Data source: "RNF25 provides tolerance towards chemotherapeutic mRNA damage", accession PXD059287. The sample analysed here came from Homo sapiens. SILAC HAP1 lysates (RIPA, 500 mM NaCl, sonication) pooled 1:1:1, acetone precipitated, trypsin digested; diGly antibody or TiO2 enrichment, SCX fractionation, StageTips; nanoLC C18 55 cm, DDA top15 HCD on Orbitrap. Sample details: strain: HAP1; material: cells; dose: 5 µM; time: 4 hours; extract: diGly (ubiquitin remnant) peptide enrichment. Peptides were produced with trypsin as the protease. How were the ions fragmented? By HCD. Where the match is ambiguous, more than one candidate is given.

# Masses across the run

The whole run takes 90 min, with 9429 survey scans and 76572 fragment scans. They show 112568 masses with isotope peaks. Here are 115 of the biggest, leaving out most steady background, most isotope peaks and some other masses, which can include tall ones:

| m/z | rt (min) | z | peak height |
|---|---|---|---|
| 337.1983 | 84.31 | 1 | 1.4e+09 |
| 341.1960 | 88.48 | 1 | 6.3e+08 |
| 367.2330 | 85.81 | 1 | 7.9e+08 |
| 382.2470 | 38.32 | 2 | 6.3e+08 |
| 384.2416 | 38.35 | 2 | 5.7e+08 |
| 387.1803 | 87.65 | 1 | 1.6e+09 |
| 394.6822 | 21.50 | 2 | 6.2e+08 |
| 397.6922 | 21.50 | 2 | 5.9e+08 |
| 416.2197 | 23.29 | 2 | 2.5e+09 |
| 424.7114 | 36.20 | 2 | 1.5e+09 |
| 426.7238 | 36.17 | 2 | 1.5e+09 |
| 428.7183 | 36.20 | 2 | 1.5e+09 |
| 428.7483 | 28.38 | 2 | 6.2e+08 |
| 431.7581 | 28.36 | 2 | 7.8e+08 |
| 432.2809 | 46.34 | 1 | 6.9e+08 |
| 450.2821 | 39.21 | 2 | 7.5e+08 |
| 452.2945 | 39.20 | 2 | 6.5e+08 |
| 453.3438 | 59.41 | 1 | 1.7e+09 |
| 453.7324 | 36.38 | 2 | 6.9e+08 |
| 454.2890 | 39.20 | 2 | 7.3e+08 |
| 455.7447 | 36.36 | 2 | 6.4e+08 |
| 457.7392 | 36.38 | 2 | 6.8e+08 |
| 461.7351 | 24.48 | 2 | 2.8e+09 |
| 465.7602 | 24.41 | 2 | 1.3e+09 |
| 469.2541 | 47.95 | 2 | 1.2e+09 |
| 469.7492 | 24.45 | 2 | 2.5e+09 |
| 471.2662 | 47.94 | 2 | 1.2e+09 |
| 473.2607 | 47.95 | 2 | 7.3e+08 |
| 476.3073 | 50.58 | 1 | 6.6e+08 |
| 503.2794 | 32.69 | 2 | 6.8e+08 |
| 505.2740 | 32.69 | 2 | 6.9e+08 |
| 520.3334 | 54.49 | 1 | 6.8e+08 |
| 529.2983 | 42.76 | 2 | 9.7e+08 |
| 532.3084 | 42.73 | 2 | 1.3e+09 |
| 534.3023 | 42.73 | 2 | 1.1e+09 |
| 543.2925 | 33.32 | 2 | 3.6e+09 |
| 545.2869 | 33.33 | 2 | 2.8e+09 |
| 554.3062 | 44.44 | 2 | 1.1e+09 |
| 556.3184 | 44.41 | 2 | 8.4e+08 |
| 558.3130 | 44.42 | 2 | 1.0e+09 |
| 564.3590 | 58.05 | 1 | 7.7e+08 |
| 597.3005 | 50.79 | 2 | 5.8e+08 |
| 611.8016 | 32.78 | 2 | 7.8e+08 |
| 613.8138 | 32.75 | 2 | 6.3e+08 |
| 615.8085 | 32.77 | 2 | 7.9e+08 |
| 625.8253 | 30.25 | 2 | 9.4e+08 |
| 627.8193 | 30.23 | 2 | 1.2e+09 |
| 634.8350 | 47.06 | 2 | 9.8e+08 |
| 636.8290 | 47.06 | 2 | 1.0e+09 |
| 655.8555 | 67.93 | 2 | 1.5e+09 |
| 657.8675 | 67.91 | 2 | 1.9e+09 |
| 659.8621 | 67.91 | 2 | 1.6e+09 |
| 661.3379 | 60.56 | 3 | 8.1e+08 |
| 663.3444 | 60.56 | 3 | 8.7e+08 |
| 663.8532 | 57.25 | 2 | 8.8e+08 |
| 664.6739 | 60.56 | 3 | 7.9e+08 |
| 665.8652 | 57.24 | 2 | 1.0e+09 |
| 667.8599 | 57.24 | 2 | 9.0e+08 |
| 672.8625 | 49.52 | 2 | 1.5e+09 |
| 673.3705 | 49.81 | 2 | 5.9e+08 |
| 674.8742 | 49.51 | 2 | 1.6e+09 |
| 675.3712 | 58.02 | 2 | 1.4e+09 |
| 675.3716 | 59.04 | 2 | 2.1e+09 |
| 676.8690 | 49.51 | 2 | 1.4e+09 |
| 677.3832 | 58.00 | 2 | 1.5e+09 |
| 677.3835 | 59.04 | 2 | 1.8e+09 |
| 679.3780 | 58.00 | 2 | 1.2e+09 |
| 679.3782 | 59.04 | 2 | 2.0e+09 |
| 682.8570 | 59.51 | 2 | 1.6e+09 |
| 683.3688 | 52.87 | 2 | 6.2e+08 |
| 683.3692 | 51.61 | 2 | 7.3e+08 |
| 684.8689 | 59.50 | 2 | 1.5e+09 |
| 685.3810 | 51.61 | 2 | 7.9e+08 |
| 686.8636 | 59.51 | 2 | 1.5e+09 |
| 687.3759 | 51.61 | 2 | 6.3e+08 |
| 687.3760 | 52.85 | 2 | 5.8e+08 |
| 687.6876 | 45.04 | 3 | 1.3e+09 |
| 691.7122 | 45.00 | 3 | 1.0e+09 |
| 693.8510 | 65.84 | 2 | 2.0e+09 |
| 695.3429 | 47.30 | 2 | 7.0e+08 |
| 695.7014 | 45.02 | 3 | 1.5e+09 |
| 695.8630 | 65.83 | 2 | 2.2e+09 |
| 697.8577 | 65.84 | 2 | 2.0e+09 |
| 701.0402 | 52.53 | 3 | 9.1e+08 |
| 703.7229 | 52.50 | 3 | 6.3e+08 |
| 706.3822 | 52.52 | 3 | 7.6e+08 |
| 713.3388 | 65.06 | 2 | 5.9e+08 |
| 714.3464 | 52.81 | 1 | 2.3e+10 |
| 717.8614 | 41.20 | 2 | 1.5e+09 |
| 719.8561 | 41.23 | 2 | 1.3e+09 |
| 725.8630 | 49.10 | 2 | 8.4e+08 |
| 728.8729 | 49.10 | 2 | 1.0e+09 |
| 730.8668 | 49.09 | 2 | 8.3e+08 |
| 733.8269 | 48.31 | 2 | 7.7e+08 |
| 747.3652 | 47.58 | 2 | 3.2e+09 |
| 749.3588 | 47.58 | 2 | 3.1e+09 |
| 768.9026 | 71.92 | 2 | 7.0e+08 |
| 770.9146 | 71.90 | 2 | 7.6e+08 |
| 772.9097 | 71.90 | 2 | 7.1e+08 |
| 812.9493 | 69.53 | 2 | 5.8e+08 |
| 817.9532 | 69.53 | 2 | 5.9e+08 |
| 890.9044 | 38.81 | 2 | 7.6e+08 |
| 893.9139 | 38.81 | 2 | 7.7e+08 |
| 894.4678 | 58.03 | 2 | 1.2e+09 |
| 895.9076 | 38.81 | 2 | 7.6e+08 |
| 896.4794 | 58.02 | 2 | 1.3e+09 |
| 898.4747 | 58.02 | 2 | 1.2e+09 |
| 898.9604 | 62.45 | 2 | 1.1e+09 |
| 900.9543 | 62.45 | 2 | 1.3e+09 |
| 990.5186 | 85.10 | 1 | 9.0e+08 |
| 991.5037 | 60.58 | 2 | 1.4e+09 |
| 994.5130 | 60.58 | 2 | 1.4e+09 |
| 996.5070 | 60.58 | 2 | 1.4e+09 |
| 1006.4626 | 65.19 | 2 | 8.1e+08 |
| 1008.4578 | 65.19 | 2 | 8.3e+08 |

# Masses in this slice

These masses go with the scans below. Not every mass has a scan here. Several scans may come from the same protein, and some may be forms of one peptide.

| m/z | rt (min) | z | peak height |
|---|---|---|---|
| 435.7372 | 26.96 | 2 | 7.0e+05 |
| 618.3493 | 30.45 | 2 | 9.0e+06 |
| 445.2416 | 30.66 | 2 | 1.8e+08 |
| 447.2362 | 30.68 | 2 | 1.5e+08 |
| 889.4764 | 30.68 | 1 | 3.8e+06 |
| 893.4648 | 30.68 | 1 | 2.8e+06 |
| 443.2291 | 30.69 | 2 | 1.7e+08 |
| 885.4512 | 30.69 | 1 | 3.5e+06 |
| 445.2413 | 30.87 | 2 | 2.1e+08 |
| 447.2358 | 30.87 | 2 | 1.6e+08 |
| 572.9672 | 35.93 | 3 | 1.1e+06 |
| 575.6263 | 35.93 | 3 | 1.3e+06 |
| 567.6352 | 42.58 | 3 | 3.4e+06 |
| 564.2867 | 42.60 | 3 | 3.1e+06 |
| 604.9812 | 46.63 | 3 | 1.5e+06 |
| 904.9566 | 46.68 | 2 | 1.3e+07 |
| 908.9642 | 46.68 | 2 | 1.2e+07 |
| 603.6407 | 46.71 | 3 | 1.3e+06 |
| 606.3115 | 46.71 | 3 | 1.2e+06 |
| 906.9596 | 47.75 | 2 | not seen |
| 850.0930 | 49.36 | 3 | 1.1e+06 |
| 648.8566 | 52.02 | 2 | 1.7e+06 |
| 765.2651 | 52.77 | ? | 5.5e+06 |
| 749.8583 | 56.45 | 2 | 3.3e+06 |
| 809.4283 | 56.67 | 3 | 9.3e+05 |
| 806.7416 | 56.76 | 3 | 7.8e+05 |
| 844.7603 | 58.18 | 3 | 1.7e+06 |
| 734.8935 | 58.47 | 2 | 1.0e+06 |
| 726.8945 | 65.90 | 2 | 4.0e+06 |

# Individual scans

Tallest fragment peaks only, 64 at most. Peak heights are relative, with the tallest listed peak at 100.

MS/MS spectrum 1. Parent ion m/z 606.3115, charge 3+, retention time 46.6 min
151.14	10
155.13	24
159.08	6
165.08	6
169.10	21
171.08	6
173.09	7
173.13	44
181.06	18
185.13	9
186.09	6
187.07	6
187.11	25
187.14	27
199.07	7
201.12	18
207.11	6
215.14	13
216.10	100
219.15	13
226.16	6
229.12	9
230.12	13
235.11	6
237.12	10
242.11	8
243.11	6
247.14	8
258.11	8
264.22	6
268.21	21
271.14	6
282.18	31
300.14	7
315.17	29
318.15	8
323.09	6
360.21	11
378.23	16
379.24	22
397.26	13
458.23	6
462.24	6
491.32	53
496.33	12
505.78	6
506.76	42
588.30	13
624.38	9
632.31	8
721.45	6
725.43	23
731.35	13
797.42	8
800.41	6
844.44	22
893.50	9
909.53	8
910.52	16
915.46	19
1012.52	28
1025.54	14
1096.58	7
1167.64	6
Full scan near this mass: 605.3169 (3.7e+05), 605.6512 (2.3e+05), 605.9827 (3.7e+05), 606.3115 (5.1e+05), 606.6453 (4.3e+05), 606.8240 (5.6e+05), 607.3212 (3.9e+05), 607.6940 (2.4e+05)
What each peak is: y(1) +K(+8.01) = 155.13, y(2) +I = 268.21, y(3) +E = 397.26, y(4) +V = 496.33, y(5) +Q = 624.38, y(6) +T = 725.43, y(8) +GQ = 910.52, y(9) +D = 1025.54, y(10) +A = 1096.58, b(2) +SQ = 216.10, b(3) +V = 315.17, b(4) +F = 462.24, y(3)-H2O = 379.24, b(2)-NH3 = 199.07, b(6)-H2O = 632.31, internal-AAD = 258.11, internal-TQVE = 458.23
Plausible peptides:
  SQVFSTAADGQTQVEIK(+8.01), probability 99%
From: Stress-70 protein, mitochondrial (HSPA9, P38646)

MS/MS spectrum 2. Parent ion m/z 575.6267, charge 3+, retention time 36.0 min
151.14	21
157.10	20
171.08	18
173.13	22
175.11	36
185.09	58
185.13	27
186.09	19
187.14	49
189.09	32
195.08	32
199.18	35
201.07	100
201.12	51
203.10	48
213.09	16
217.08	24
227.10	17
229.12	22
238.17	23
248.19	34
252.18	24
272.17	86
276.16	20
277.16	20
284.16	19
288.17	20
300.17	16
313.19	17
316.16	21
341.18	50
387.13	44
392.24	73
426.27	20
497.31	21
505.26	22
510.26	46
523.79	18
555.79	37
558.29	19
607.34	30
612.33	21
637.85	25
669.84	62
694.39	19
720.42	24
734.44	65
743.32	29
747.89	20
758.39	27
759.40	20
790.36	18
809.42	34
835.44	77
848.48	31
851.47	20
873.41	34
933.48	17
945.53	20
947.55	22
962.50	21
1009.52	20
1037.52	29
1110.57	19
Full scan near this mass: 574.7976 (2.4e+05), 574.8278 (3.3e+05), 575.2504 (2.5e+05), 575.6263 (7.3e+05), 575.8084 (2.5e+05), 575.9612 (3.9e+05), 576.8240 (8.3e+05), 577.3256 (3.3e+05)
What each peak is: y(1) +R(+10.01) = 185.13, y(2) +Q = 313.19, y(2)(2+) = 157.10, y(3) +L = 426.27, y(4) +A = 497.31, y(6) +NM(+15.99) = 758.39, y(7) +D = 873.41, y(8) +K(+8.01) = 1009.52, y(8)(2+) = 505.26, y(9) +T = 1110.57, y(9)(2+) = 555.79, y(10)(2+) +L = 612.33, y(11)(2+) +D = 669.84, y(13)(2+) +GV = 747.89, y(6)-CH4SO = 694.39, y(7)-CH4SO = 809.42, y(8)-CH4SO = 945.53, y(9)-CH4SO(2+) = 523.79, y(11)-CH4SO(2+) = 637.85, b(2)-H2O = 213.09, a(2) = 203.10
Plausible peptides:
  ETGVDLTK(+8.01)DNM(+15.99)ALQR(+10.01), probability 99%
From: Stress-70 protein, mitochondrial (HSPA9, P38646)

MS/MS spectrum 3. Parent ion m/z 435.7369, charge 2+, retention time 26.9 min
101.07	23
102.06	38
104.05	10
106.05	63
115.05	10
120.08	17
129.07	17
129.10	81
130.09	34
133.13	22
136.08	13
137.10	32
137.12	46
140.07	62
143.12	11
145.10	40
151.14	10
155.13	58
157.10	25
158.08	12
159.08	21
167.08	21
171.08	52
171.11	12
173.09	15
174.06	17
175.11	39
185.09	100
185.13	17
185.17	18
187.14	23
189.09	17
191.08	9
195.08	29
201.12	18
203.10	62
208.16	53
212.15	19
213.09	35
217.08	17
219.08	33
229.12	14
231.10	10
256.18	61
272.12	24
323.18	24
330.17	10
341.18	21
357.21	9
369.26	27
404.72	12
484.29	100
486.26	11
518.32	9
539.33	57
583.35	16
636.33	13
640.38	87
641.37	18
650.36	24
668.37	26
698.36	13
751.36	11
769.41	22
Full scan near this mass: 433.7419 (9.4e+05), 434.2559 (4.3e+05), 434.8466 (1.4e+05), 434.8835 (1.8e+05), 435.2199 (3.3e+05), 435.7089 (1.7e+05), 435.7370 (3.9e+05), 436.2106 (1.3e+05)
What each peak is: y(1) +K(+8.01) = 155.13, y(2) +T = 256.18, y(3) +L = 369.26, y(4) +D = 484.29, y(6) +GV = 640.38, b(2) +ET = 231.10, y(1)-H2O = 137.12, b(2)-H2O = 213.09, a(1) = 102.06, a(2) = 203.10, internal-GVD = 272.12, internal-DLT = 330.17
Plausible peptides:
  ETGVDLTK(+8.01), probability 99%
From: Stress-70 protein, mitochondrial (HSPA9, P38646)

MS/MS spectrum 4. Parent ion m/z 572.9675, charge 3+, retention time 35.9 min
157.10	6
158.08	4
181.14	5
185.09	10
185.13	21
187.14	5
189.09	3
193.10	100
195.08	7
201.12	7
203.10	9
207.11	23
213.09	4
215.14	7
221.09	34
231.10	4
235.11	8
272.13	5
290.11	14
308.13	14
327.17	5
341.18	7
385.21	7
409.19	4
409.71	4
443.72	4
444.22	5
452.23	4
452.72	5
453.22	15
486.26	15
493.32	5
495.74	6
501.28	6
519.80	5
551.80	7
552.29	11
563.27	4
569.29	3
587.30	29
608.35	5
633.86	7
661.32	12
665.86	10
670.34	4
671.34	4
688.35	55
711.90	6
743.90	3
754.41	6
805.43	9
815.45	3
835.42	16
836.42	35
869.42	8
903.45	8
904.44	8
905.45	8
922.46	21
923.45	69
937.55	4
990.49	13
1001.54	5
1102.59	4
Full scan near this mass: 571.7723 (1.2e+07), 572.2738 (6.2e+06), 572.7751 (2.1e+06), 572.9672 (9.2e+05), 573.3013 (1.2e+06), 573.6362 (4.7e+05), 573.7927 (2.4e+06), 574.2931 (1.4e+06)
Compared with scan 2, this peptide measures about 7.98 Da lighter. Shifted by that mass, divided by the ion's charge: that scan's y(8) to 1001.54, y(8)(2+) to 501.28, y(9) to 1102.59, y(9)(2+) to 551.80, y(10)(2+) to 608.35.
What each peak is: y(1) +R(+6.02) = 181.14, y(4) +ALQ = 493.32, y(6) +NM(+15.99) = 754.41, y(7) +D = 869.42, y(8) +K(+4.03) = 1001.54, y(8)(2+) = 501.28, y(9) +T = 1102.59, y(9)(2+) = 551.80, y(10)(2+) +L = 608.35, y(11)(2+) +D = 665.86, y(13)(2+) +GV = 743.90, b(2) +ET = 231.10, y(7)-CH4SO = 805.43, y(8)-CH4SO = 937.55, y(9)-CH4SO(2+) = 519.80, y(11)-CH4SO(2+) = 633.86, y(13)-CH4SO(2+) = 711.90, b(2)-H2O = 213.09, a(2) = 203.10
Plausible peptides:
  ETGVDLTK(+4.03)DNM(+15.99)ALQR(+6.02), probability 90%
From: Stress-70 protein, mitochondrial (HSPA9, P38646)

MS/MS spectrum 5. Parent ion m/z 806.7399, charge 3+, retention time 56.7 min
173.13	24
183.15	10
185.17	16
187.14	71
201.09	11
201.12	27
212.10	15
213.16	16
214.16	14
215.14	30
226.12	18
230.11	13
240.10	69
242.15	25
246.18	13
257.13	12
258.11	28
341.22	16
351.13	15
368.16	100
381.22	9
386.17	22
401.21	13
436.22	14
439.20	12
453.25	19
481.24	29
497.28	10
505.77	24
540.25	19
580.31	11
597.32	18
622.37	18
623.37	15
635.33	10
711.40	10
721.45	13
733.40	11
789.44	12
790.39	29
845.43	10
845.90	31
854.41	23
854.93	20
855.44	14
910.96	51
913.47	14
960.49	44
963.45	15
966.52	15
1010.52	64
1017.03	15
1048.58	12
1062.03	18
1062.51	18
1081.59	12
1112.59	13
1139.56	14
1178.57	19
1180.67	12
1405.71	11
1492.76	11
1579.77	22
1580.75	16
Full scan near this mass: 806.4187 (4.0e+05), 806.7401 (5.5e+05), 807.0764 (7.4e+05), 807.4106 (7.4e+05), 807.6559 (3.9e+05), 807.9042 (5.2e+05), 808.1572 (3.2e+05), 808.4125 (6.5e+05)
What each peak is: y(2) +VK = 246.18, y(6) = 733.40, y(8) +DD = 963.45, y(10) +SK = 1178.57, y(13) +GGL = 1405.71, y(15) +SS = 1579.77, y(15)(2+) = 790.39, y(16)(2+) +Q = 854.41, y(17)(2+) +I = 910.96, y(18)(2+) +V = 960.49, y(19)(2+) +I = 1017.03, b(2) +EQ = 258.11, b(3) +Q = 386.17, b(6) +IVI = 711.40, y(16)-NH3(2+) = 845.90, b(2)-H2O = 240.10, b(3)-H2O = 368.16, b(4)-H2O = 481.24, b(5)-H2O = 580.31, a(2) = 230.11, internal-LS-CO = 173.13, internal-IV-CO = 185.17, internal-LS = 201.12, internal-IV = 213.16, internal-QI-CO = 214.16, internal-QI = 242.15, internal-QQ = 257.13, internal-QIV = 341.22
Plausible peptides:
  EQQIVIQSSGGLSKDDIENMVK, probability 90%
From: Stress-70 protein, mitochondrial (HSPA9, P38646)

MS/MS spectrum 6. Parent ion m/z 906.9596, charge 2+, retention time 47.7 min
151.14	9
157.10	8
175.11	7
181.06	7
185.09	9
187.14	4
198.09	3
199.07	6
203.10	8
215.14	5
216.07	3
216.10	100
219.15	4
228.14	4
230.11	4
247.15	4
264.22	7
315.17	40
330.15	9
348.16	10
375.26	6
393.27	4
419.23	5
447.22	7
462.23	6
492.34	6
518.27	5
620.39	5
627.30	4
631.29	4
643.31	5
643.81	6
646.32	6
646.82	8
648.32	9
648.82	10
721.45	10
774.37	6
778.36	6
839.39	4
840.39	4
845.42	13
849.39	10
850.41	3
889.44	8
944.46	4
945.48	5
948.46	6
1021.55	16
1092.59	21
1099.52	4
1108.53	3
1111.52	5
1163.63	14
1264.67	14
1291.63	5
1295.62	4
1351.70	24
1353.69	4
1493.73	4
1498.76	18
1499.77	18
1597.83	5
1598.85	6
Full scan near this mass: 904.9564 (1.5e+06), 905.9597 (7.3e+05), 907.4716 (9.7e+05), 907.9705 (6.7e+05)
Against scan 1, the neutral mass is about 4.01 Da lighter. Recurring here: that scan's b(2), b(3) and b(4). Moved by the same mass: that scan's y(9) to 1021.55, y(10) to 1092.59.
What each peak is: y(1) +K(+4.03) = 151.14, y(2) +I = 264.22, y(3) +E = 393.27, y(4) +V = 492.34, y(5) +Q = 620.39, y(6) +T = 721.45, y(9) +DGQ = 1021.55, y(10) +A = 1092.59, y(11) +A = 1163.63, y(12) +T = 1264.67, y(13) +S = 1351.70, y(14) +F = 1498.76, y(15) +V = 1597.83, b(2) +SQ = 216.10, b(3) +V = 315.17, b(4) +F = 462.23, y(3)-H2O = 375.26, b(2)-H2O = 198.09, b(2)-NH3 = 199.07, b(8)-H2O = 774.37, internal-VF-CO = 219.15, internal-QV = 228.14, internal-QT = 230.11, internal-VF = 247.15, y(14) isotope = 1499.77
Plausible peptides:
  SQVFSTAADGQTQVEIK(+4.03), probability 90%
From: Stress-70 protein, mitochondrial (HSPA9, P38646)

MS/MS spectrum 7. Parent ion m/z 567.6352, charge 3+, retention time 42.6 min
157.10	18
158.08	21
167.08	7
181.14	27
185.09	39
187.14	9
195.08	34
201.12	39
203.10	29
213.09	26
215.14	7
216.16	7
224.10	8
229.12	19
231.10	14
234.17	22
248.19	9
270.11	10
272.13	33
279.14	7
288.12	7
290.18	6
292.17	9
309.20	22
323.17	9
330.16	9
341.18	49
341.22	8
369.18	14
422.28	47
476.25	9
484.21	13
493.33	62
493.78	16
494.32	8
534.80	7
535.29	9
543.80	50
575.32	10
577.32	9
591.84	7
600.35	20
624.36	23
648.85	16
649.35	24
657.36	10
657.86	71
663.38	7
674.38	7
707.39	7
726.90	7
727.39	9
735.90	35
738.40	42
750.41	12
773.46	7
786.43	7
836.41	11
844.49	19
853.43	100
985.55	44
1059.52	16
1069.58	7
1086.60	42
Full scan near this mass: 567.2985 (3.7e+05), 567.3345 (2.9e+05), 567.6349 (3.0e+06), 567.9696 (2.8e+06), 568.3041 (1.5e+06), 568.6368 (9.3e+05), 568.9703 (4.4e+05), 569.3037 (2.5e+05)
Relative to scan 4, this peptide measures about 16.00 Da lighter. Shared peaks include that scan's b(2) and y(1). Moved by the same mass, divided by the ion's charge: scan 4's y(6) to 738.40, y(7) to 853.43, y(8) to 985.55, y(9) to 1086.60, y(9)(2+) to 543.80.
What each peak is: y(1) +R(+6.02) = 181.14, y(2) +Q = 309.20, y(3) +L = 422.28, y(5) +MA = 624.36, y(6) +N = 738.40, y(7) +D = 853.43, y(8) +K(+4.03) = 985.55, y(9) +T = 1086.60, y(9)(2+) = 543.80, y(10)(2+) +L = 600.35, y(11)(2+) +D = 657.86, y(12)(2+) +V = 707.39, y(13)(2+) +G = 735.90, y(14)(2+) +T = 786.43, b(2) +ET = 231.10, b(3) +G = 288.12, y(2)-NH3 = 292.17, y(7)-NH3 = 836.41, y(9)-NH3 = 1069.58, y(9)-H2O(2+) = 534.80, y(9)-NH3(2+) = 535.29, y(10)-NH3(2+) = 591.84, y(11)-H2O(2+) = 648.85, y(11)-NH3(2+) = 649.35, y(13)-H2O(2+) = 726.90, y(13)-NH3(2+) = 727.39, b(2)-H2O = 213.09, b(3)-H2O = 270.11, b(4)-H2O = 369.18, b(5)-H2O = 484.21, b(10)-H2O = 1059.52, a(2) = 203.10, internal-GV = 157.10, internal-LT-CO = 187.14, internal-DL-CO = 201.12, internal-LT = 215.14, internal-TK(+4.03)-H2O = 216.16, internal-DL = 229.12, internal-TK(+4.03) = 234.17, internal-GVD = 272.13, internal-DLT = 330.16
Plausible peptides:
  ETGVDLTK(+4.03)DNMALQR(+6.02), probability 99%
From: Stress-70 protein, mitochondrial (HSPA9, P38646)

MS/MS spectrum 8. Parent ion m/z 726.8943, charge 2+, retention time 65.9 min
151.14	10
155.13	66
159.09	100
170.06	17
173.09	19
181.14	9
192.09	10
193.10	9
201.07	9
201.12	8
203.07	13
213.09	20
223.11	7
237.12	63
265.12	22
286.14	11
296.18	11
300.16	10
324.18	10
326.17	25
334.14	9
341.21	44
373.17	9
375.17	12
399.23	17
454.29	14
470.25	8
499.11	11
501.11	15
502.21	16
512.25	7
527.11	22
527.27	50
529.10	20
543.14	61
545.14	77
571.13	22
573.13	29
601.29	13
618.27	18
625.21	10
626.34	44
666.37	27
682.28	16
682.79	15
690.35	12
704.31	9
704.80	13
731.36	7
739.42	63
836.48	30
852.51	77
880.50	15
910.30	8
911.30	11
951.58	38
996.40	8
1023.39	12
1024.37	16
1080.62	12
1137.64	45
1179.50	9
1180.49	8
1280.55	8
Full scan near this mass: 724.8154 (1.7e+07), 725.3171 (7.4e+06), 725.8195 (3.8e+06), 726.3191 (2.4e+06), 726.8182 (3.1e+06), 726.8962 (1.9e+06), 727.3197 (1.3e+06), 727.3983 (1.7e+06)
What each peak is: y(1) +R(+6.02) = 181.14, y(4) +GMT = 470.25, y(5) +G = 527.27, y(6) +V = 626.34, y(7) +L = 739.42, y(8) +I = 852.51, y(9) +V = 951.58, y(10) +E = 1080.62, y(11) +G = 1137.64, b(2) +SD = 203.07, b(4) +IG = 373.17, b(5) +E = 502.21, b(6) +V = 601.29, internal-DIG = 286.14, internal-IGEV = 399.23
Plausible peptides:
  SDIGEVILVGGMTR(+6.02), probability 99%
From: Stress-70 protein, mitochondrial (HSPA9, P38646)

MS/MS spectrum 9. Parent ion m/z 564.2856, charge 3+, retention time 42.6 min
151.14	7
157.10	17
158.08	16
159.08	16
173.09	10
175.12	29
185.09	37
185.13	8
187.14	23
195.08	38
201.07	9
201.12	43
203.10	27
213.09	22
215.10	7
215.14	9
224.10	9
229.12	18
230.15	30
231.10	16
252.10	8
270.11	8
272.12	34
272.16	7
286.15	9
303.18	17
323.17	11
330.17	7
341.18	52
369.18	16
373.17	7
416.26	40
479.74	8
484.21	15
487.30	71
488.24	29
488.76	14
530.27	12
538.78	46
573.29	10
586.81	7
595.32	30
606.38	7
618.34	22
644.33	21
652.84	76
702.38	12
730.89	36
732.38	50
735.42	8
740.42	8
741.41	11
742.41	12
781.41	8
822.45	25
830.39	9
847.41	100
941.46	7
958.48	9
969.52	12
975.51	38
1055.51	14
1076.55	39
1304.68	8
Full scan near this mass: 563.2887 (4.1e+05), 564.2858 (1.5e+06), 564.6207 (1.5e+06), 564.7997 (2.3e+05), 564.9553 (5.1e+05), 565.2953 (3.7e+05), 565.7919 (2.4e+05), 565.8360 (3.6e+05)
Against scan 7, this peptide measures about 10.05 Da lighter. Recurring here: that scan's b(2). Moved by the same mass, divided by the ion's charge: that scan's y(8) to 975.51, y(9) to 1076.55, y(9)(2+) to 538.78, y(10)(2+) to 595.32, y(11)(2+) to 652.84.
What each peak is: y(1) +R = 175.12, y(2) +Q = 303.18, y(3) +L = 416.26, y(4) +A = 487.30, y(5) +M = 618.34, y(6) +N = 732.38, y(7) +D = 847.41, y(8) +K = 975.51, y(9) +T = 1076.55, y(9)(2+) = 538.78, y(10)(2+) +L = 595.32, y(11)(2+) +D = 652.84, y(12)(2+) +V = 702.38, y(13)(2+) +G = 730.89, y(14)(2+) +T = 781.41, b(2) +ET = 231.10, y(2)-NH3 = 286.15, y(7)-NH3 = 830.39, y(8)-NH3 = 958.48, y(8)-NH3(2+) = 479.74, y(9)-NH3(2+) = 530.27, y(10)-NH3(2+) = 586.81, y(11)-NH3(2+) = 644.33, b(2)-H2O = 213.09, b(3)-H2O = 270.11, b(4)-H2O = 369.18, b(5)-H2O = 484.21, b(9)-H2O = 941.46, b(10)-H2O = 1055.51, a(2) = 203.10, internal-GV = 157.10, internal-TG = 159.08, internal-AL = 185.13, internal-LT-CO = 187.14, internal-DL-CO = 201.12, internal-VD = 215.10, internal-LT = 215.14, internal-DL = 229.12, internal-TK = 230.15, internal-GVD = 272.12, internal-DLT = 330.17, internal-TGVD = 373.17
Plausible peptides:
  ETGVDLTKDNMALQR, probability 99%
From: Stress-70 protein, mitochondrial (HSPA9, P38646)

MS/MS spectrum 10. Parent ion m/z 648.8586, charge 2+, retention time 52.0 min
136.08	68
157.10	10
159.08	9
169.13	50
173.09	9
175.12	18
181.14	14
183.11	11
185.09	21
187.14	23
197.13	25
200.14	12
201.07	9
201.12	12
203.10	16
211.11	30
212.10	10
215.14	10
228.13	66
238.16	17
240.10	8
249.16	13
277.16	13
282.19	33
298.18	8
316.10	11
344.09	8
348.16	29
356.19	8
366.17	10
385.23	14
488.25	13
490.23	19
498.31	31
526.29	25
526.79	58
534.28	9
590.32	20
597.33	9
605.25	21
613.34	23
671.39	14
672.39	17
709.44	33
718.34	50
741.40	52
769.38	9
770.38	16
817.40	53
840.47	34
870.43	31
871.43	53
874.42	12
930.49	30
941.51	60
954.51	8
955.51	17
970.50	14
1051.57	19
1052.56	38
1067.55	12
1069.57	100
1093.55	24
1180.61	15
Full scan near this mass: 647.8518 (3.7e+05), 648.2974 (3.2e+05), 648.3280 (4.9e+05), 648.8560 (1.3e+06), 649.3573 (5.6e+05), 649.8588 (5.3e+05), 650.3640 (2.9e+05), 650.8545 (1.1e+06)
What each peak is: y(1) +R(+6.02) = 181.14, y(2) +G = 238.16, y(3) +F = 385.23, y(4) +L = 498.31, y(5) +D = 613.34, y(6) +Q = 741.40, y(7) +V = 840.47, y(8) +T = 941.51, y(9) +Q = 1069.57, b(2) +VQ = 228.13, b(3) +Q = 356.19, y(9)-H2O = 1051.57, y(9)-NH3 = 1052.56, y(9)-H2O(2+) = 526.29, y(10)-NH3 = 1180.61, y(10)-H2O(2+) = 590.32, b(2)-NH3 = 211.11, a(2) = 200.14
Plausible peptides:
  VQQTVQDLFGR(+6.02), probability 99%
From: Stress-70 protein, mitochondrial (HSPA9, P38646)

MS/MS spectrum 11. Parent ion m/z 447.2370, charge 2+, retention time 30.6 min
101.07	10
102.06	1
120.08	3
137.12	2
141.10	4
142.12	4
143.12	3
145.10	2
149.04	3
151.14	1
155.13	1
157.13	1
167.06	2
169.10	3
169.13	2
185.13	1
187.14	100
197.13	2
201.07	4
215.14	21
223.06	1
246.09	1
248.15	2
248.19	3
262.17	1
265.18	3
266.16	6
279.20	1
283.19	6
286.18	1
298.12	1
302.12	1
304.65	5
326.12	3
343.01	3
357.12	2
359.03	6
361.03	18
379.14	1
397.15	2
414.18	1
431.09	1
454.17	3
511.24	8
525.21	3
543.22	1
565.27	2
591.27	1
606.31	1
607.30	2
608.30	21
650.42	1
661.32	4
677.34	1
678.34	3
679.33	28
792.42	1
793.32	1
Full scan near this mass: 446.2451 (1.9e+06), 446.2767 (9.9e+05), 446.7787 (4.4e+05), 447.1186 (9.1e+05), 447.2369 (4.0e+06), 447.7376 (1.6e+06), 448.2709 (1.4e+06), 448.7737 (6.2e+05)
What each peak is: y(1) +K[+8.0142] = 155.13, y(2) +Q = 283.19, y(3) +C[+125.0477] = 511.24, y(4) +P = 608.30, y(4)(2+) = 304.65, y(5) +A = 679.33, y(6) +I = 792.42, b(2) +TI = 215.14, b(3) +A = 286.18, y(1)-H2O = 137.12, y(2)-H2O = 265.18, y(2)-NH3 = 266.16, y(4)-NH3 = 591.27, b(2)-H2O = 197.13, a(2) = 187.14, internal-AP-CO = 141.10, internal-IA-CO = 157.13, internal-AP = 169.10, internal-IA = 185.13, internal-PC[+125.0477]-CO = 298.12, internal-PC[+125.0477] = 326.12, internal-C[+125.0477]Q = 357.12, internal-APC[+125.0477] = 397.15, internal-PC[+125.0477]Q = 454.17, internal-APC[+125.0477]Q = 525.21, immonium Q = 101.07
Plausible peptides:
  TIAPC[+125.0477]QK[+8.0142], probability 90%
From: Stress-70 protein, mitochondrial (HSPA9, P38646)

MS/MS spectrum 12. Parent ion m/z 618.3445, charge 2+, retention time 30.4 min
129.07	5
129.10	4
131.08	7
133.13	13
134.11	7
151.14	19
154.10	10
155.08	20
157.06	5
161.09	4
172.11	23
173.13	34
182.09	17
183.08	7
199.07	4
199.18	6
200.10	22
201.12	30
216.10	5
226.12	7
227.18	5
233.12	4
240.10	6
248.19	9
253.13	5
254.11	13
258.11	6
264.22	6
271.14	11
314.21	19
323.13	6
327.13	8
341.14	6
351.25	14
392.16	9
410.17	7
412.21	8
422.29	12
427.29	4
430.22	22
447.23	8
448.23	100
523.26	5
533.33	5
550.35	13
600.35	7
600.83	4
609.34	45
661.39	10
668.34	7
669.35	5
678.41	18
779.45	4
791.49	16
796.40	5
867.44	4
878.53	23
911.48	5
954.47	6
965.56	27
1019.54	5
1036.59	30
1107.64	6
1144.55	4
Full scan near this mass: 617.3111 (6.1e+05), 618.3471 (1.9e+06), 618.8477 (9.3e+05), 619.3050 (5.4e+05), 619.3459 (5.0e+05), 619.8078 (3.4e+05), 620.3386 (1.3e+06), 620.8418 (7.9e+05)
What each peak is: y(1) +K(+4.03) = 151.14, y(2) +L = 264.22, y(3) +S = 351.25, y(4) +A = 422.29, y(5) +Q = 550.35, y(6) +Q = 678.41, y(7) +L = 791.49, y(8) +S = 878.53, y(9) +S = 965.56, y(10) +A = 1036.59, y(11) +A = 1107.64, b(2) +QA = 200.10, b(3) +A = 271.14, y(1)-H2O = 133.13, y(1)-NH3 = 134.11, y(5)-NH3 = 533.33, y(6)-NH3 = 661.39, b(2)-H2O = 182.09, b(2)-NH3 = 183.08, b(3)-H2O = 253.13, b(3)-NH3 = 254.11, b(4)-NH3 = 341.14, b(7)-H2O = 668.34, b(8)-H2O = 796.40, b(9)-H2O = 867.44, b(10)-H2O = 954.47, a(2) = 172.11, precursor-H2O(2+) = 609.34, internal-SL-CO = 173.13, internal-SL = 201.12
Plausible peptides:
  QAASSLQQASLK(+4.03), probability 90%
From: Stress-70 protein, mitochondrial (HSPA9, P38646)

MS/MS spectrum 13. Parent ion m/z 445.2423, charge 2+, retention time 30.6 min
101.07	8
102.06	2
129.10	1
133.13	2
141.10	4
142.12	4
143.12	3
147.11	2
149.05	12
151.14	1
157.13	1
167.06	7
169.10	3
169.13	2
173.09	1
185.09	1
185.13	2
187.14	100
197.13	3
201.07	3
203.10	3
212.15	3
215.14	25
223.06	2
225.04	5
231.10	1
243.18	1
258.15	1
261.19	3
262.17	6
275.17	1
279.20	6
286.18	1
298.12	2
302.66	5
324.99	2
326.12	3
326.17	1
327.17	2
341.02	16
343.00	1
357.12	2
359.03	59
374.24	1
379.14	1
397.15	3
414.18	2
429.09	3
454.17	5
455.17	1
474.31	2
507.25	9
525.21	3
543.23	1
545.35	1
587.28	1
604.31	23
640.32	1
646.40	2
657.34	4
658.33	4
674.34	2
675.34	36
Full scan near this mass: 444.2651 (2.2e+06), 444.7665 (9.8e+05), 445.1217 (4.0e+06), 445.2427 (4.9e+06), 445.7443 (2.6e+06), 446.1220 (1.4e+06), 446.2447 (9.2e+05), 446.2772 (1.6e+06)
Compared with scan 11, this peptide measures about 3.99 Da lighter. Shared peaks include that scan's b(2) and b(3). Shifted by that mass, divided by the ion's charge: that scan's y(1) to 151.14, y(2) to 279.20, y(3) to 507.25, y(4) to 604.31, y(4)(2+) to 302.66.
What each peak is: y(1) +K[+4.0251] = 151.14, y(2) +Q = 279.20, y(3) +C[+125.0477] = 507.25, y(4) +P = 604.31, y(4)(2+) = 302.66, y(5) +A = 675.34, b(2) +TI = 215.14, b(3) +A = 286.18, y(1)-H2O = 133.13, y(2)-H2O = 261.19, y(2)-NH3 = 262.17, y(4)-NH3 = 587.28, b(2)-H2O = 197.13, a(2) = 187.14, internal-AP-CO = 141.10, internal-IA-CO = 157.13, internal-AP = 169.10, internal-IA = 185.13, internal-PC[+125.0477]-CO = 298.12, internal-PC[+125.0477] = 326.12, internal-C[+125.0477]Q = 357.12, internal-APC[+125.0477] = 397.15, internal-PC[+125.0477]Q = 454.17, internal-APC[+125.0477]Q = 525.21, immonium Q = 101.07
Plausible peptides:
  TIAPC[+125.0477]QK[+4.0251], probability 85%
From: Stress-70 protein, mitochondrial (HSPA9, P38646)

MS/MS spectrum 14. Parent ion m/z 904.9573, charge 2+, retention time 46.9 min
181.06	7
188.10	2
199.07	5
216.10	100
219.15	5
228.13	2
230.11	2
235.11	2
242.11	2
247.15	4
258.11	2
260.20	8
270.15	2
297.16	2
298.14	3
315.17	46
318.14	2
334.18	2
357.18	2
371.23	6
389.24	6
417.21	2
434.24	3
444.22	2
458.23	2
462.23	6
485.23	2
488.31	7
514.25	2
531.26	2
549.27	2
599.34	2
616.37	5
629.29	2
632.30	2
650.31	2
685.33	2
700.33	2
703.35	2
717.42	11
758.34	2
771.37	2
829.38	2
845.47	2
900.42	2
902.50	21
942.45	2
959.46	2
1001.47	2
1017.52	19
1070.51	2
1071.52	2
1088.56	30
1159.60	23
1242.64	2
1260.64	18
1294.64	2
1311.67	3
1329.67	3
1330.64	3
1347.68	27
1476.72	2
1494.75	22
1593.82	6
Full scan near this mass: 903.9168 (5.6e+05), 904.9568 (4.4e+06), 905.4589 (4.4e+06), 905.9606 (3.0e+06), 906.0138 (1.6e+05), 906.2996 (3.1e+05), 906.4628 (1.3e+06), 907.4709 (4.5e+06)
Compared with scan 6, this peptide measures about 4.00 Da lighter. The peaks in common include scan 6's b(2), b(3) and b(4). Moved by the same mass: that scan's y(5) to 616.37, y(9) to 1017.52, y(12) to 1260.64, y(13) to 1347.68, y(14) to 1494.75.
What each peak is: y(2) +IK = 260.20, y(3) +E = 389.24, y(4) +V = 488.31, y(5) +Q = 616.37, y(6) +T = 717.42, y(7) +Q = 845.47, y(8) +G = 902.50, y(9) +D = 1017.52, y(10) +A = 1088.56, y(11) +A = 1159.60, y(12) +T = 1260.64, y(13) +S = 1347.68, y(14) +F = 1494.75, y(15) +V = 1593.82, b(2) +SQ = 216.10, b(3) +V = 315.17, b(4) +F = 462.23, b(5) +S = 549.27, b(6) +T = 650.31, y(3)-H2O = 371.23, y(5)-NH3 = 599.34, y(12)-H2O = 1242.64, y(13)-H2O = 1329.67, y(13)-NH3 = 1330.64, b(2)-NH3 = 199.07, b(3)-H2O = 297.16, b(3)-NH3 = 298.14, b(4)-H2O = 444.22, b(5)-H2O = 531.26, b(6)-H2O = 632.30, b(7)-H2O = 703.35, a(2) = 188.10, a(4) = 434.24, internal-VF-CO = 219.15, internal-QV = 228.13, internal-QT = 230.11, internal-FS = 235.11, internal-VF = 247.15, internal-AAD = 258.11, internal-VFS = 334.18, internal-TQVE = 458.23
Plausible peptides:
  SQVFSTAADGQTQVEIK, probability 99%
From: Stress-70 protein, mitochondrial (HSPA9, P38646)

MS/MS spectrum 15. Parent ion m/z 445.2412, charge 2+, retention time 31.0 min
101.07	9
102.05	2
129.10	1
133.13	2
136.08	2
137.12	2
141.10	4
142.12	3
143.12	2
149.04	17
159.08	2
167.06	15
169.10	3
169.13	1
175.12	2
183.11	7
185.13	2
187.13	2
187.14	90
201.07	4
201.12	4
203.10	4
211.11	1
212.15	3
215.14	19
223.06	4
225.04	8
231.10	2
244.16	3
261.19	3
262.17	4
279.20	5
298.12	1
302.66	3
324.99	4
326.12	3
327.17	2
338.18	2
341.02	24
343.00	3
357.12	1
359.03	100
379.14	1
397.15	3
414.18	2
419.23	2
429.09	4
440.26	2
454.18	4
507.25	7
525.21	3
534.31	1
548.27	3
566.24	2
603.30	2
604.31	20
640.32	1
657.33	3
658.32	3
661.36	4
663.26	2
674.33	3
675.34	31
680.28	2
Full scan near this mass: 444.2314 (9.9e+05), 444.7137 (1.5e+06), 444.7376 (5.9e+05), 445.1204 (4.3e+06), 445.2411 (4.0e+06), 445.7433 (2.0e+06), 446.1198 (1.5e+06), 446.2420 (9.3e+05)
Same precursor as scan 13 and at about the same time. The peaks in common include scan 13's b(2), y(2), y(3), y(4), y(4)(2+) and y(5).
What each peak is: y(2) +QK[+4.0251] = 279.20, y(3) +C[+125.0477] = 507.25, y(4) +P = 604.31, y(4)(2+) = 302.66, y(5) +A = 675.34, b(2) +TI = 215.14, y(1)-H2O = 133.13, y(2)-H2O = 261.19, y(2)-NH3 = 262.17, y(5)-NH3 = 658.32, a(2) = 187.14, internal-APC[+125.0477] = 397.15, internal-PC[+125.0477]Q = 454.18, internal-APC[+125.0477]Q = 525.21, immonium Q = 101.07
Plausible peptides:
  TIAPC[+125.0477]QK[+4.0251], probability 65%
From: Stress-70 protein, mitochondrial (HSPA9, P38646), if the peptide is right

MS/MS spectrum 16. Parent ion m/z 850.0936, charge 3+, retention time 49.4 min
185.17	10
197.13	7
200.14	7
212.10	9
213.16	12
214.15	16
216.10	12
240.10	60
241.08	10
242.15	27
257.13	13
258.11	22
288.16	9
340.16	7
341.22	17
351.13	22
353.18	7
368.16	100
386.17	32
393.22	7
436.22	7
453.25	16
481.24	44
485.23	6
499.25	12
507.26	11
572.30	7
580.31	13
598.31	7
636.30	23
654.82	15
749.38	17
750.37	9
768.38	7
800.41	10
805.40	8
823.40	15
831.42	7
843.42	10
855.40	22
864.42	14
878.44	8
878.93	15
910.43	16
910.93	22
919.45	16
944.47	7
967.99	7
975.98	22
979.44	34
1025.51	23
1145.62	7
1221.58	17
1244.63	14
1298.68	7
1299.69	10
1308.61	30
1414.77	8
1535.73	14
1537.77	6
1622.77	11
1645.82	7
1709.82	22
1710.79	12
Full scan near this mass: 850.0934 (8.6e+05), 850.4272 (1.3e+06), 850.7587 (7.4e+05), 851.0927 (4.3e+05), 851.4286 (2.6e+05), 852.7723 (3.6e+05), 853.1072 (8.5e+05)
Compared with scan 5, this peptide measures about 130.06 Da heavier. Recurring here: scan 5's b(2) and b(3). Moved by the same mass, divided by the ion's charge: that scan's y(10) to 1308.61, y(13) to 1535.73, y(15) to 1709.82, y(15)(2+) to 855.40, y(16)(2+) to 919.45.
What each peak is: y(3) +M(+15.99)VK = 393.22, y(4) +N = 507.26, y(5) +E = 636.30, y(6) +I = 749.38, y(7) +D = 864.42, y(8) +D = 979.44, y(9) +K(+114.04) = 1221.58, y(10) +S = 1308.61, y(10)(2+) = 654.82, y(13) +GGL = 1535.73, y(13)(2+) = 768.38, y(14) +S = 1622.77, y(15) +S = 1709.82, y(15)(2+) = 855.40, y(16)(2+) +Q = 919.45, y(17)(2+) +I = 975.98, y(18)(2+) +V = 1025.51, b(2) +EQ = 258.11, b(3) +Q = 386.17, b(4) +I = 499.25, b(5) +V = 598.31, y(7)-CH4SO = 800.41, y(15)-CH4SO(2+) = 823.40, y(16)-H2O(2+) = 910.43, y(16)-NH3(2+) = 910.93, b(2)-H2O = 240.10, b(2)-NH3 = 241.08, b(3)-H2O = 368.16, b(4)-H2O = 481.24, b(5)-H2O = 580.31, internal-IV-CO = 185.17, internal-IV = 213.16, internal-QI-CO = 214.15, internal-QS = 216.10, internal-QI = 242.15, internal-QQ = 257.13, internal-QIV = 341.22
Plausible peptides:
  EQQIVIQSSGGLSK(+114.04)DDIENM(+15.99)VK, probability 99%
From: Stress-70 protein, mitochondrial (HSPA9, P38646)

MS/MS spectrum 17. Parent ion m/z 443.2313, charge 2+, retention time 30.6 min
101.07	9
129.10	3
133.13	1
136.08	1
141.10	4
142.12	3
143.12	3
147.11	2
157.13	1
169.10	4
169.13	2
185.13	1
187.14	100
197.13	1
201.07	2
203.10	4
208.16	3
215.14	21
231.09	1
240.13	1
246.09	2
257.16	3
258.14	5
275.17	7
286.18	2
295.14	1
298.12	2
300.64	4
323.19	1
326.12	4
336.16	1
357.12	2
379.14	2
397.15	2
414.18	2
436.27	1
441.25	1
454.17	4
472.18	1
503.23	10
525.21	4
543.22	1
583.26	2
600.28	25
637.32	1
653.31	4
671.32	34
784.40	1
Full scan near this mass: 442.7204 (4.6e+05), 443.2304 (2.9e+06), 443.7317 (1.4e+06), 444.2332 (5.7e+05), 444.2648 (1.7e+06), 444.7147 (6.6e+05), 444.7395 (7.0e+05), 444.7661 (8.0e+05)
Relative to scan 13, this peptide measures about 4.02 Da lighter. Shared peaks include scan 13's b(2) and b(3). Moved by the same mass, divided by the ion's charge: scan 13's y(1) to 147.11, y(2) to 275.17, y(3) to 503.23, y(4) to 600.28, y(4)(2+) to 300.64.
What each peak is: y(1) +K = 147.11, y(2) +Q = 275.17, y(3) +C[+125.0477] = 503.23, y(4) +P = 600.28, y(4)(2+) = 300.64, y(5) +A = 671.32, y(5)(2+) = 336.16, y(6) +I = 784.40, b(2) +TI = 215.14, b(3) +A = 286.18, y(1)-H2O = 129.10, y(2)-H2O = 257.16, y(2)-NH3 = 258.14, y(4)-NH3 = 583.26, b(2)-H2O = 197.13, a(2) = 187.14, internal-AP-CO = 141.10, internal-IA-CO = 157.13, internal-AP = 169.10, internal-IA = 185.13, internal-PC[+125.0477]-CO = 298.12, internal-PC[+125.0477] = 326.12, internal-C[+125.0477]Q = 357.12, internal-APC[+125.0477] = 397.15, internal-PC[+125.0477]Q = 454.17, internal-APC[+125.0477]Q = 525.21, immonium Q = 101.07
Plausible peptides:
  TIAPC[+125.0477]QK, probability 90%
From: Stress-70 protein, mitochondrial (HSPA9, P38646)

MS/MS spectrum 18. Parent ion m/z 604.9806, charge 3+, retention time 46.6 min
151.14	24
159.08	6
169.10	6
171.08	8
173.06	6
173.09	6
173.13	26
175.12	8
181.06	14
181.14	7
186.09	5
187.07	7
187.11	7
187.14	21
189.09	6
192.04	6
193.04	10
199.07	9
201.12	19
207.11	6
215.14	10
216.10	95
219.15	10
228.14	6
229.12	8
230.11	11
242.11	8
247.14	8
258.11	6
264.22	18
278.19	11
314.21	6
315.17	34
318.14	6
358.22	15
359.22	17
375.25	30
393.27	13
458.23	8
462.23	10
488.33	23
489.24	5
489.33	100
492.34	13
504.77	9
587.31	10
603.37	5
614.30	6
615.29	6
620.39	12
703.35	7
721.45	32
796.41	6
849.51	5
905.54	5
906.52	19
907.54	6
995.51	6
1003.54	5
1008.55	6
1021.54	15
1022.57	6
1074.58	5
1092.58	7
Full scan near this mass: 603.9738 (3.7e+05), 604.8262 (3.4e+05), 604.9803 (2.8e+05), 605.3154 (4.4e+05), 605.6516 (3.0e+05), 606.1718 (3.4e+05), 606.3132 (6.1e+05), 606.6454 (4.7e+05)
Same neutral mass as scan 6, at another charge. Recurring here: that scan's y(1), y(2), y(3), y(4), y(5), y(6), y(9) and y(10).
What each peak is: y(1) +K(+4.03) = 151.14, y(2) +I = 264.22, y(3) +E = 393.27, y(4) +V = 492.34, y(5) +Q = 620.39, y(6) +T = 721.45, y(7) +Q = 849.51, y(8) +G = 906.52, y(9) +D = 1021.54, y(10) +A = 1092.58, b(2) +SQ = 216.10, b(3) +V = 315.17, b(4) +F = 462.23, y(5)-NH3 = 603.37, y(9)-H2O = 1003.54, y(10)-H2O = 1074.58, b(2)-NH3 = 199.07, b(7)-H2O = 703.35, internal-AD-CO = 159.08, internal-ST-H2O = 171.08, internal-DG = 173.06, internal-TA = 173.09, internal-GQ = 186.09, internal-AD = 187.07, internal-ST = 189.09, internal-VE-CO = 201.12, internal-VF-CO = 219.15, internal-QV = 228.14, internal-VE = 229.12, internal-QT = 230.11, internal-VF = 247.14, internal-AAD = 258.11, internal-TQVE = 458.23
Plausible peptides:
  SQVFSTAADGQTQVEIK(+4.03), probability 99%
From: Stress-70 protein, mitochondrial (HSPA9, P38646)

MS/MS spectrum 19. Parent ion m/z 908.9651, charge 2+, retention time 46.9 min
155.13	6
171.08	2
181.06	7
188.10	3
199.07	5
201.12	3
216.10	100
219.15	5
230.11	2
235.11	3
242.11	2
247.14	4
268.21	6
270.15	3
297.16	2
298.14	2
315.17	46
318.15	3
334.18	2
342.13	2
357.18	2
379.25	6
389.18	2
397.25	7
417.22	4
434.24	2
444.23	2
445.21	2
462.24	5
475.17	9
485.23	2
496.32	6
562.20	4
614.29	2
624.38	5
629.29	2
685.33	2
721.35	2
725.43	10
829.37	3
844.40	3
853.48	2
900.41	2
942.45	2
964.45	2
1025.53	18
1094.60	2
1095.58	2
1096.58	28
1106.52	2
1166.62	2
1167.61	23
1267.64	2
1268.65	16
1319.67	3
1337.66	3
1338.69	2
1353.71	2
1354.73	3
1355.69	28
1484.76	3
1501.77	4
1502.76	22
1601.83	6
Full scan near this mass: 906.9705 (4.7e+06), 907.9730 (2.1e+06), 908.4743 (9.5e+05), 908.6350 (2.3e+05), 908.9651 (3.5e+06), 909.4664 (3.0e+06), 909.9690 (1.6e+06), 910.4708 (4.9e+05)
The same neutral mass as scan 1, in a different charge state and at about the same time. Recurring here: scan 1's y(1), y(2), y(3), y(4), y(5), y(6), y(9) and y(10).
What each peak is: y(1) +K(+8.01) = 155.13, y(2) +I = 268.21, y(3) +E = 397.25, y(4) +V = 496.32, y(5) +Q = 624.38, y(6) +T = 725.43, y(7) +Q = 853.48, y(9) +DG = 1025.53, y(10) +A = 1096.58, y(11) +A = 1167.61, y(12) +T = 1268.65, y(13) +S = 1355.69, y(14) +F = 1502.76, y(15) +V = 1601.83, b(2) +SQ = 216.10, b(3) +V = 315.17, b(4) +F = 462.24, b(7) +STA = 721.35, y(3)-H2O = 379.25, y(14)-H2O = 1484.76, b(2)-NH3 = 199.07, b(3)-H2O = 297.16, b(3)-NH3 = 298.14, b(4)-H2O = 444.23, b(4)-NH3 = 445.21, a(2) = 188.10, a(4) = 434.24, internal-VF-CO = 219.15, internal-QT = 230.11, internal-FS = 235.11, internal-VF = 247.14, internal-VFS = 334.18, internal-QVE = 357.18
Plausible peptides:
  SQVFSTAADGQTQVEIK(+8.01), probability 99%
From: Stress-70 protein, mitochondrial (HSPA9, P38646)

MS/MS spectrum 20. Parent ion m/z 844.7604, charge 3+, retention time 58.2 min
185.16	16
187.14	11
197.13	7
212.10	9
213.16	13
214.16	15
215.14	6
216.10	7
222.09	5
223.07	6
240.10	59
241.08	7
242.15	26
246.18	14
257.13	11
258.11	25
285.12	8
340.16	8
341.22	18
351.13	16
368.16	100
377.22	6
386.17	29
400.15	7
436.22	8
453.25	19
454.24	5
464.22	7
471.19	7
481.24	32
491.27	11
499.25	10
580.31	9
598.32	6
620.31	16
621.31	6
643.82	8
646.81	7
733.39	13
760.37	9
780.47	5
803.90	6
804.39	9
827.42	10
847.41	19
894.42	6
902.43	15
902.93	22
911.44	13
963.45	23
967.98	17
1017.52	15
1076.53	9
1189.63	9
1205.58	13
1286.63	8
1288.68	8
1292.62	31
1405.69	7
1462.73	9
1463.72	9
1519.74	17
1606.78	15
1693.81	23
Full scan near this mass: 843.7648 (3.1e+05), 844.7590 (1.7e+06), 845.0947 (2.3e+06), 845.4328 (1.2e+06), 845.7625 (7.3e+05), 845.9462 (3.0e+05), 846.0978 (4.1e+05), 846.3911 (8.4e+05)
Against scan 16, this peptide measures about 16.00 Da lighter. The peaks in common include that scan's b(2), b(3), b(4) and b(5). Moved by the same mass: that scan's y(3) to 377.22, y(4) to 491.27, y(5) to 620.31, y(6) to 733.39, y(8) to 963.45.
What each peak is: y(2) +VK = 246.18, y(3) +M = 377.22, y(4) +N = 491.27, y(5) +E = 620.31, y(6) +I = 733.39, y(8) +DD = 963.45, y(9) +K(+114.04) = 1205.58, y(10) +S = 1292.62, y(10)(2+) = 646.81, y(11) +L = 1405.69, y(12) +G = 1462.73, y(13) +G = 1519.74, y(13)(2+) = 760.37, y(14) +S = 1606.78, y(14)(2+) = 803.90, y(15) +S = 1693.81, y(15)(2+) = 847.41, y(16)(2+) +Q = 911.44, y(17)(2+) +I = 967.98, y(18)(2+) +V = 1017.52, b(2) +EQ = 258.11, b(3) +Q = 386.17, b(4) +I = 499.25, b(5) +V = 598.32, y(16)-H2O(2+) = 902.43, y(16)-NH3(2+) = 902.93, b(2)-H2O = 240.10, b(2)-NH3 = 241.08, b(3)-H2O = 368.16, b(4)-H2O = 481.24, b(5)-H2O = 580.31, internal-IV-CO = 185.16, internal-IV = 213.16, internal-QI-CO = 214.16, internal-QS = 216.10, internal-QI = 242.15, internal-QQ = 257.13, internal-QIV = 341.22
Plausible peptides:
  EQQIVIQSSGGLSK(+114.04)DDIENMVK, probability 99%
From: Stress-70 protein, mitochondrial (HSPA9, P38646)

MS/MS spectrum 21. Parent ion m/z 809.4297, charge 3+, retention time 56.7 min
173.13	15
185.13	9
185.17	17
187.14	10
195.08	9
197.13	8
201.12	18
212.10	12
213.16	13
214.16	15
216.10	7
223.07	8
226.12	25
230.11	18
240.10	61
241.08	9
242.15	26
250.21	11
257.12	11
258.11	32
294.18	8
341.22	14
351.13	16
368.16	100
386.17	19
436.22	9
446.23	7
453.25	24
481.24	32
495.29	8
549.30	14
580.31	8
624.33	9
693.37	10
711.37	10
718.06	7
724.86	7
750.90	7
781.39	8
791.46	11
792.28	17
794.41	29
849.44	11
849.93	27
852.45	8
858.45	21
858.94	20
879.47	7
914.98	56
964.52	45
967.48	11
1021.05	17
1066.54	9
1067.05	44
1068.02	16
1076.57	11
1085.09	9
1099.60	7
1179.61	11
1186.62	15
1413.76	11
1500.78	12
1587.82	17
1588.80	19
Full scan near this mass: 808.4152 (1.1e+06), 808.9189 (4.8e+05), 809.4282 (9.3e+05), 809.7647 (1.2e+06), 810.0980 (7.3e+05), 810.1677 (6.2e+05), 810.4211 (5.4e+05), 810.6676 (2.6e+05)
Against scan 5, this peptide measures about 8.07 Da heavier. The peaks in common include scan 5's b(2) and b(3). Moved by the same mass, divided by the ion's charge: scan 5's y(10) to 1186.62, y(13) to 1413.76, y(15) to 1587.82, y(15)(2+) to 794.41, y(16)(2+) to 858.45.
What each peak is: y(2) +VK(+4.03) = 250.21, y(4) +NM = 495.29, y(5) +E = 624.33, y(7) +DI = 852.45, y(8) +D = 967.48, y(9) +K(+4.03) = 1099.60, y(10) +S = 1186.62, y(13) +GGL = 1413.76, y(14) +S = 1500.78, y(14)(2+) = 750.90, y(15) +S = 1587.82, y(15)(2+) = 794.41, y(16)(2+) +Q = 858.45, y(17)(2+) +I = 914.98, y(18)(2+) +V = 964.52, y(19)(2+) +I = 1021.05, y(20)(2+) +Q = 1085.09, b(2) +EQ = 258.11, b(3) +Q = 386.17, y(16)-H2O(2+) = 849.44, y(16)-NH3(2+) = 849.93, y(20)-NH3(2+) = 1076.57, b(2)-H2O = 240.10, b(2)-NH3 = 241.08, b(3)-H2O = 368.16, b(4)-H2O = 481.24, b(5)-H2O = 580.31, a(2) = 230.11, internal-LS-CO = 173.13, internal-IV-CO = 185.17, internal-LS = 201.12, internal-IV = 213.16, internal-QI-CO = 214.16, internal-QS = 216.10, internal-QI = 242.15, internal-QQ = 257.12, internal-QIV = 341.22
Plausible peptides:
  EQQIVIQSSGGLSK(+4.03)DDIENMVK(+4.03), probability 99%
From: Stress-70 protein, mitochondrial (HSPA9, P38646)

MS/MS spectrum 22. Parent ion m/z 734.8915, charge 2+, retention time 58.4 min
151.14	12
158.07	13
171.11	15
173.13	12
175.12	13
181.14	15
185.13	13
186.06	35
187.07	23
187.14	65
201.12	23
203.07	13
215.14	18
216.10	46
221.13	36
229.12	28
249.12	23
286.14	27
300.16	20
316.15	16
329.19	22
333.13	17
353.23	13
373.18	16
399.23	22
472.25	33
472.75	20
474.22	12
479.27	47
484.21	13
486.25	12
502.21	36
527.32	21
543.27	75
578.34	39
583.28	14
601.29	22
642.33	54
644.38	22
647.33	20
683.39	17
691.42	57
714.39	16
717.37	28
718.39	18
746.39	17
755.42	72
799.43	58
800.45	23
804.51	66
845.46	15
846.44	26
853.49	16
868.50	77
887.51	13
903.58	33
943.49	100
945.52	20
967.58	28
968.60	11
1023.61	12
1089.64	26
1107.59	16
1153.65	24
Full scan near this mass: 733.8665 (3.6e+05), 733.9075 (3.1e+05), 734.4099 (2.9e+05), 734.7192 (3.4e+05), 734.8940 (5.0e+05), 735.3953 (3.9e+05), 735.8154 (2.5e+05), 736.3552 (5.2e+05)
Against scan 8, the neutral mass is about 15.99 Da heavier. The peaks in common include that scan's b(2), b(4), b(5), b(6) and y(1). Moved by the same mass: scan 8's y(4) to 486.25, y(5) to 543.27, y(6) to 642.33, y(7) to 755.42, y(8) to 868.50.
What each peak is: y(1) +R(+6.02) = 181.14, y(4) +GM(+15.99)T = 486.25, y(5) +G = 543.27, y(6) +V = 642.33, y(7) +L = 755.42, y(8) +I = 868.50, y(9) +V = 967.58, y(11) +GE = 1153.65, b(2) +SD = 203.07, b(3) +I = 316.15, b(4) +G = 373.18, b(5) +E = 502.21, b(6) +V = 601.29, y(5)-CH4SO = 479.27, y(6)-CH4SO = 578.34, y(7)-CH4SO = 691.42, y(8)-CH4SO = 804.51, y(9)-CH4SO = 903.58, y(11)-CH4SO = 1089.64, b(5)-H2O = 484.21, b(6)-H2O = 583.28, a(5) = 474.22, internal-DIG = 286.14, internal-IGE = 300.16, internal-IGEV = 399.23
Plausible peptides:
  SDIGEVILVGGM(+15.99)TR(+6.02), probability 99%
From: Stress-70 protein, mitochondrial (HSPA9, P38646)

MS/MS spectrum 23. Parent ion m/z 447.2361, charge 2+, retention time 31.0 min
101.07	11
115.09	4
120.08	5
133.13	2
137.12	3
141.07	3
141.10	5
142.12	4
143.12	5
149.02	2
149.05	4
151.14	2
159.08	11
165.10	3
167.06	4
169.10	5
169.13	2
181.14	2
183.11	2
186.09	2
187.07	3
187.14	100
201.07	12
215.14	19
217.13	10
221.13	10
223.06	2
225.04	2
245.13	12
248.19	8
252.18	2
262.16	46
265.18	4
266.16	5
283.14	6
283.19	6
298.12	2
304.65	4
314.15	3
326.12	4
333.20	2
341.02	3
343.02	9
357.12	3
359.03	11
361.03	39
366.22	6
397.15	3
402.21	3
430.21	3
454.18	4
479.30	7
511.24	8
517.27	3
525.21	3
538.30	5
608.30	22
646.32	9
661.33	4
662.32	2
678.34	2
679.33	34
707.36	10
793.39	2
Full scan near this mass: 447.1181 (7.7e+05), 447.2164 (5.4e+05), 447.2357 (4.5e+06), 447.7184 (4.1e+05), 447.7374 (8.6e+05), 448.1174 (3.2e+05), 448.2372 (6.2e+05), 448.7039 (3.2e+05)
Same precursor as scan 11 and at about the same time. The peaks in common include that scan's b(2), y(2), y(3), y(4), y(4)(2+) and y(5).
What each peak is: y(2) +QK[+8.0142] = 283.19, y(3) +C[+125.0477] = 511.24, y(4) +P = 608.30, y(4)(2+) = 304.65, y(5) +A = 679.33, b(2) +TI = 215.14, y(1)-H2O = 137.12, y(2)-H2O = 265.18, y(2)-NH3 = 266.16, a(2) = 187.14, internal-APC[+125.0477] = 397.15, internal-PC[+125.0477]Q = 454.18, internal-APC[+125.0477]Q = 525.21, immonium Q = 101.07
Plausible peptides:
  TIAPC[+125.0477]QK[+8.0142], probability 65%
From: Stress-70 protein, mitochondrial (HSPA9, P38646), if the peptide is right

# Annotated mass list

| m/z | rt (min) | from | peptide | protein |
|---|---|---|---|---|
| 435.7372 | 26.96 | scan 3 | ETGVDLTK(+8.01) | HSPA9 |
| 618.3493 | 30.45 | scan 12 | QAASSLQQASLK(+4.03) | HSPA9 |
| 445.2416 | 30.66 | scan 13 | TIAPC[+125.0477]QK[+4.0251] | HSPA9 |
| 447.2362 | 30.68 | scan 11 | TIAPC[+125.0477]QK[+8.0142] | HSPA9 |
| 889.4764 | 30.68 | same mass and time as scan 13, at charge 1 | TIAPC[+125.0477]QK[+4.0251] | HSPA9 |
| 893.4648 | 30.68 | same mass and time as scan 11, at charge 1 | TIAPC[+125.0477]QK[+8.0142] | HSPA9 |
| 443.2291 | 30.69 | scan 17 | TIAPC[+125.0477]QK | HSPA9 |
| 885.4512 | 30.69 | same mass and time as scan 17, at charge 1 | TIAPC[+125.0477]QK | HSPA9 |
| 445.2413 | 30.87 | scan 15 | TIAPC[+125.0477]QK[+4.0251] (uncertain) | HSPA9, if the peptide is right |
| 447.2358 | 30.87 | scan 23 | TIAPC[+125.0477]QK[+8.0142] (uncertain) | HSPA9, if the peptide is right |
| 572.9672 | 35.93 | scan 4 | ETGVDLTK(+4.03)DNM(+15.99)ALQR(+6.02) | HSPA9 |
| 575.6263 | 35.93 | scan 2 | ETGVDLTK(+8.01)DNM(+15.99)ALQR(+10.01) | HSPA9 |
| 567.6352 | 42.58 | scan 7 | ETGVDLTK(+4.03)DNMALQR(+6.02) | HSPA9 |
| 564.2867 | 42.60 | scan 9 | ETGVDLTKDNMALQR | HSPA9 |
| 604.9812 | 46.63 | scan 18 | SQVFSTAADGQTQVEIK(+4.03) | HSPA9 |
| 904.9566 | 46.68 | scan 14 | SQVFSTAADGQTQVEIK | HSPA9 |
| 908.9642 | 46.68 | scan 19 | SQVFSTAADGQTQVEIK(+8.01) | HSPA9 |
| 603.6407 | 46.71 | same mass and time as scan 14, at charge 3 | SQVFSTAADGQTQVEIK | HSPA9 |
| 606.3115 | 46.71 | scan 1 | SQVFSTAADGQTQVEIK(+8.01) | HSPA9 |
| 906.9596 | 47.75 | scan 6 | SQVFSTAADGQTQVEIK(+4.03) | HSPA9 |
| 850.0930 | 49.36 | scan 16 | EQQIVIQSSGGLSK(+114.04)DDIENM(+15.99)VK | HSPA9 |
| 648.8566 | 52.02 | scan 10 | VQQTVQDLFGR(+6.02) | HSPA9 |
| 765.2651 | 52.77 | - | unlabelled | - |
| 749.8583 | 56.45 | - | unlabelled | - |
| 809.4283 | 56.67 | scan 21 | EQQIVIQSSGGLSK(+4.03)DDIENMVK(+4.03) | HSPA9 |
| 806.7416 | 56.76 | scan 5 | EQQIVIQSSGGLSKDDIENMVK | HSPA9 |
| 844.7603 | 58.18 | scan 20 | EQQIVIQSSGGLSK(+114.04)DDIENMVK | HSPA9 |
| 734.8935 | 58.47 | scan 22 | SDIGEVILVGGM(+15.99)TR(+6.02) | HSPA9 |
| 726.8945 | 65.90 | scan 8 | SDIGEVILVGGMTR(+6.02) | HSPA9 |

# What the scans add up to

- Scans 1, 2, 3, 4, 5, 6, 7, 8, 9, 10, 11, 12, 13, 14, 16, 17, 18, 19, 20, 21 and 22: 8 peptides of Stress-70 protein, mitochondrial (HSPA9, P38646). These scans cover residues 293-307, 362-368, 378-391, 395-405, 469-485, 542-563 and 635-646 of its 679 residues. Scans 15 and 23 may belong here too.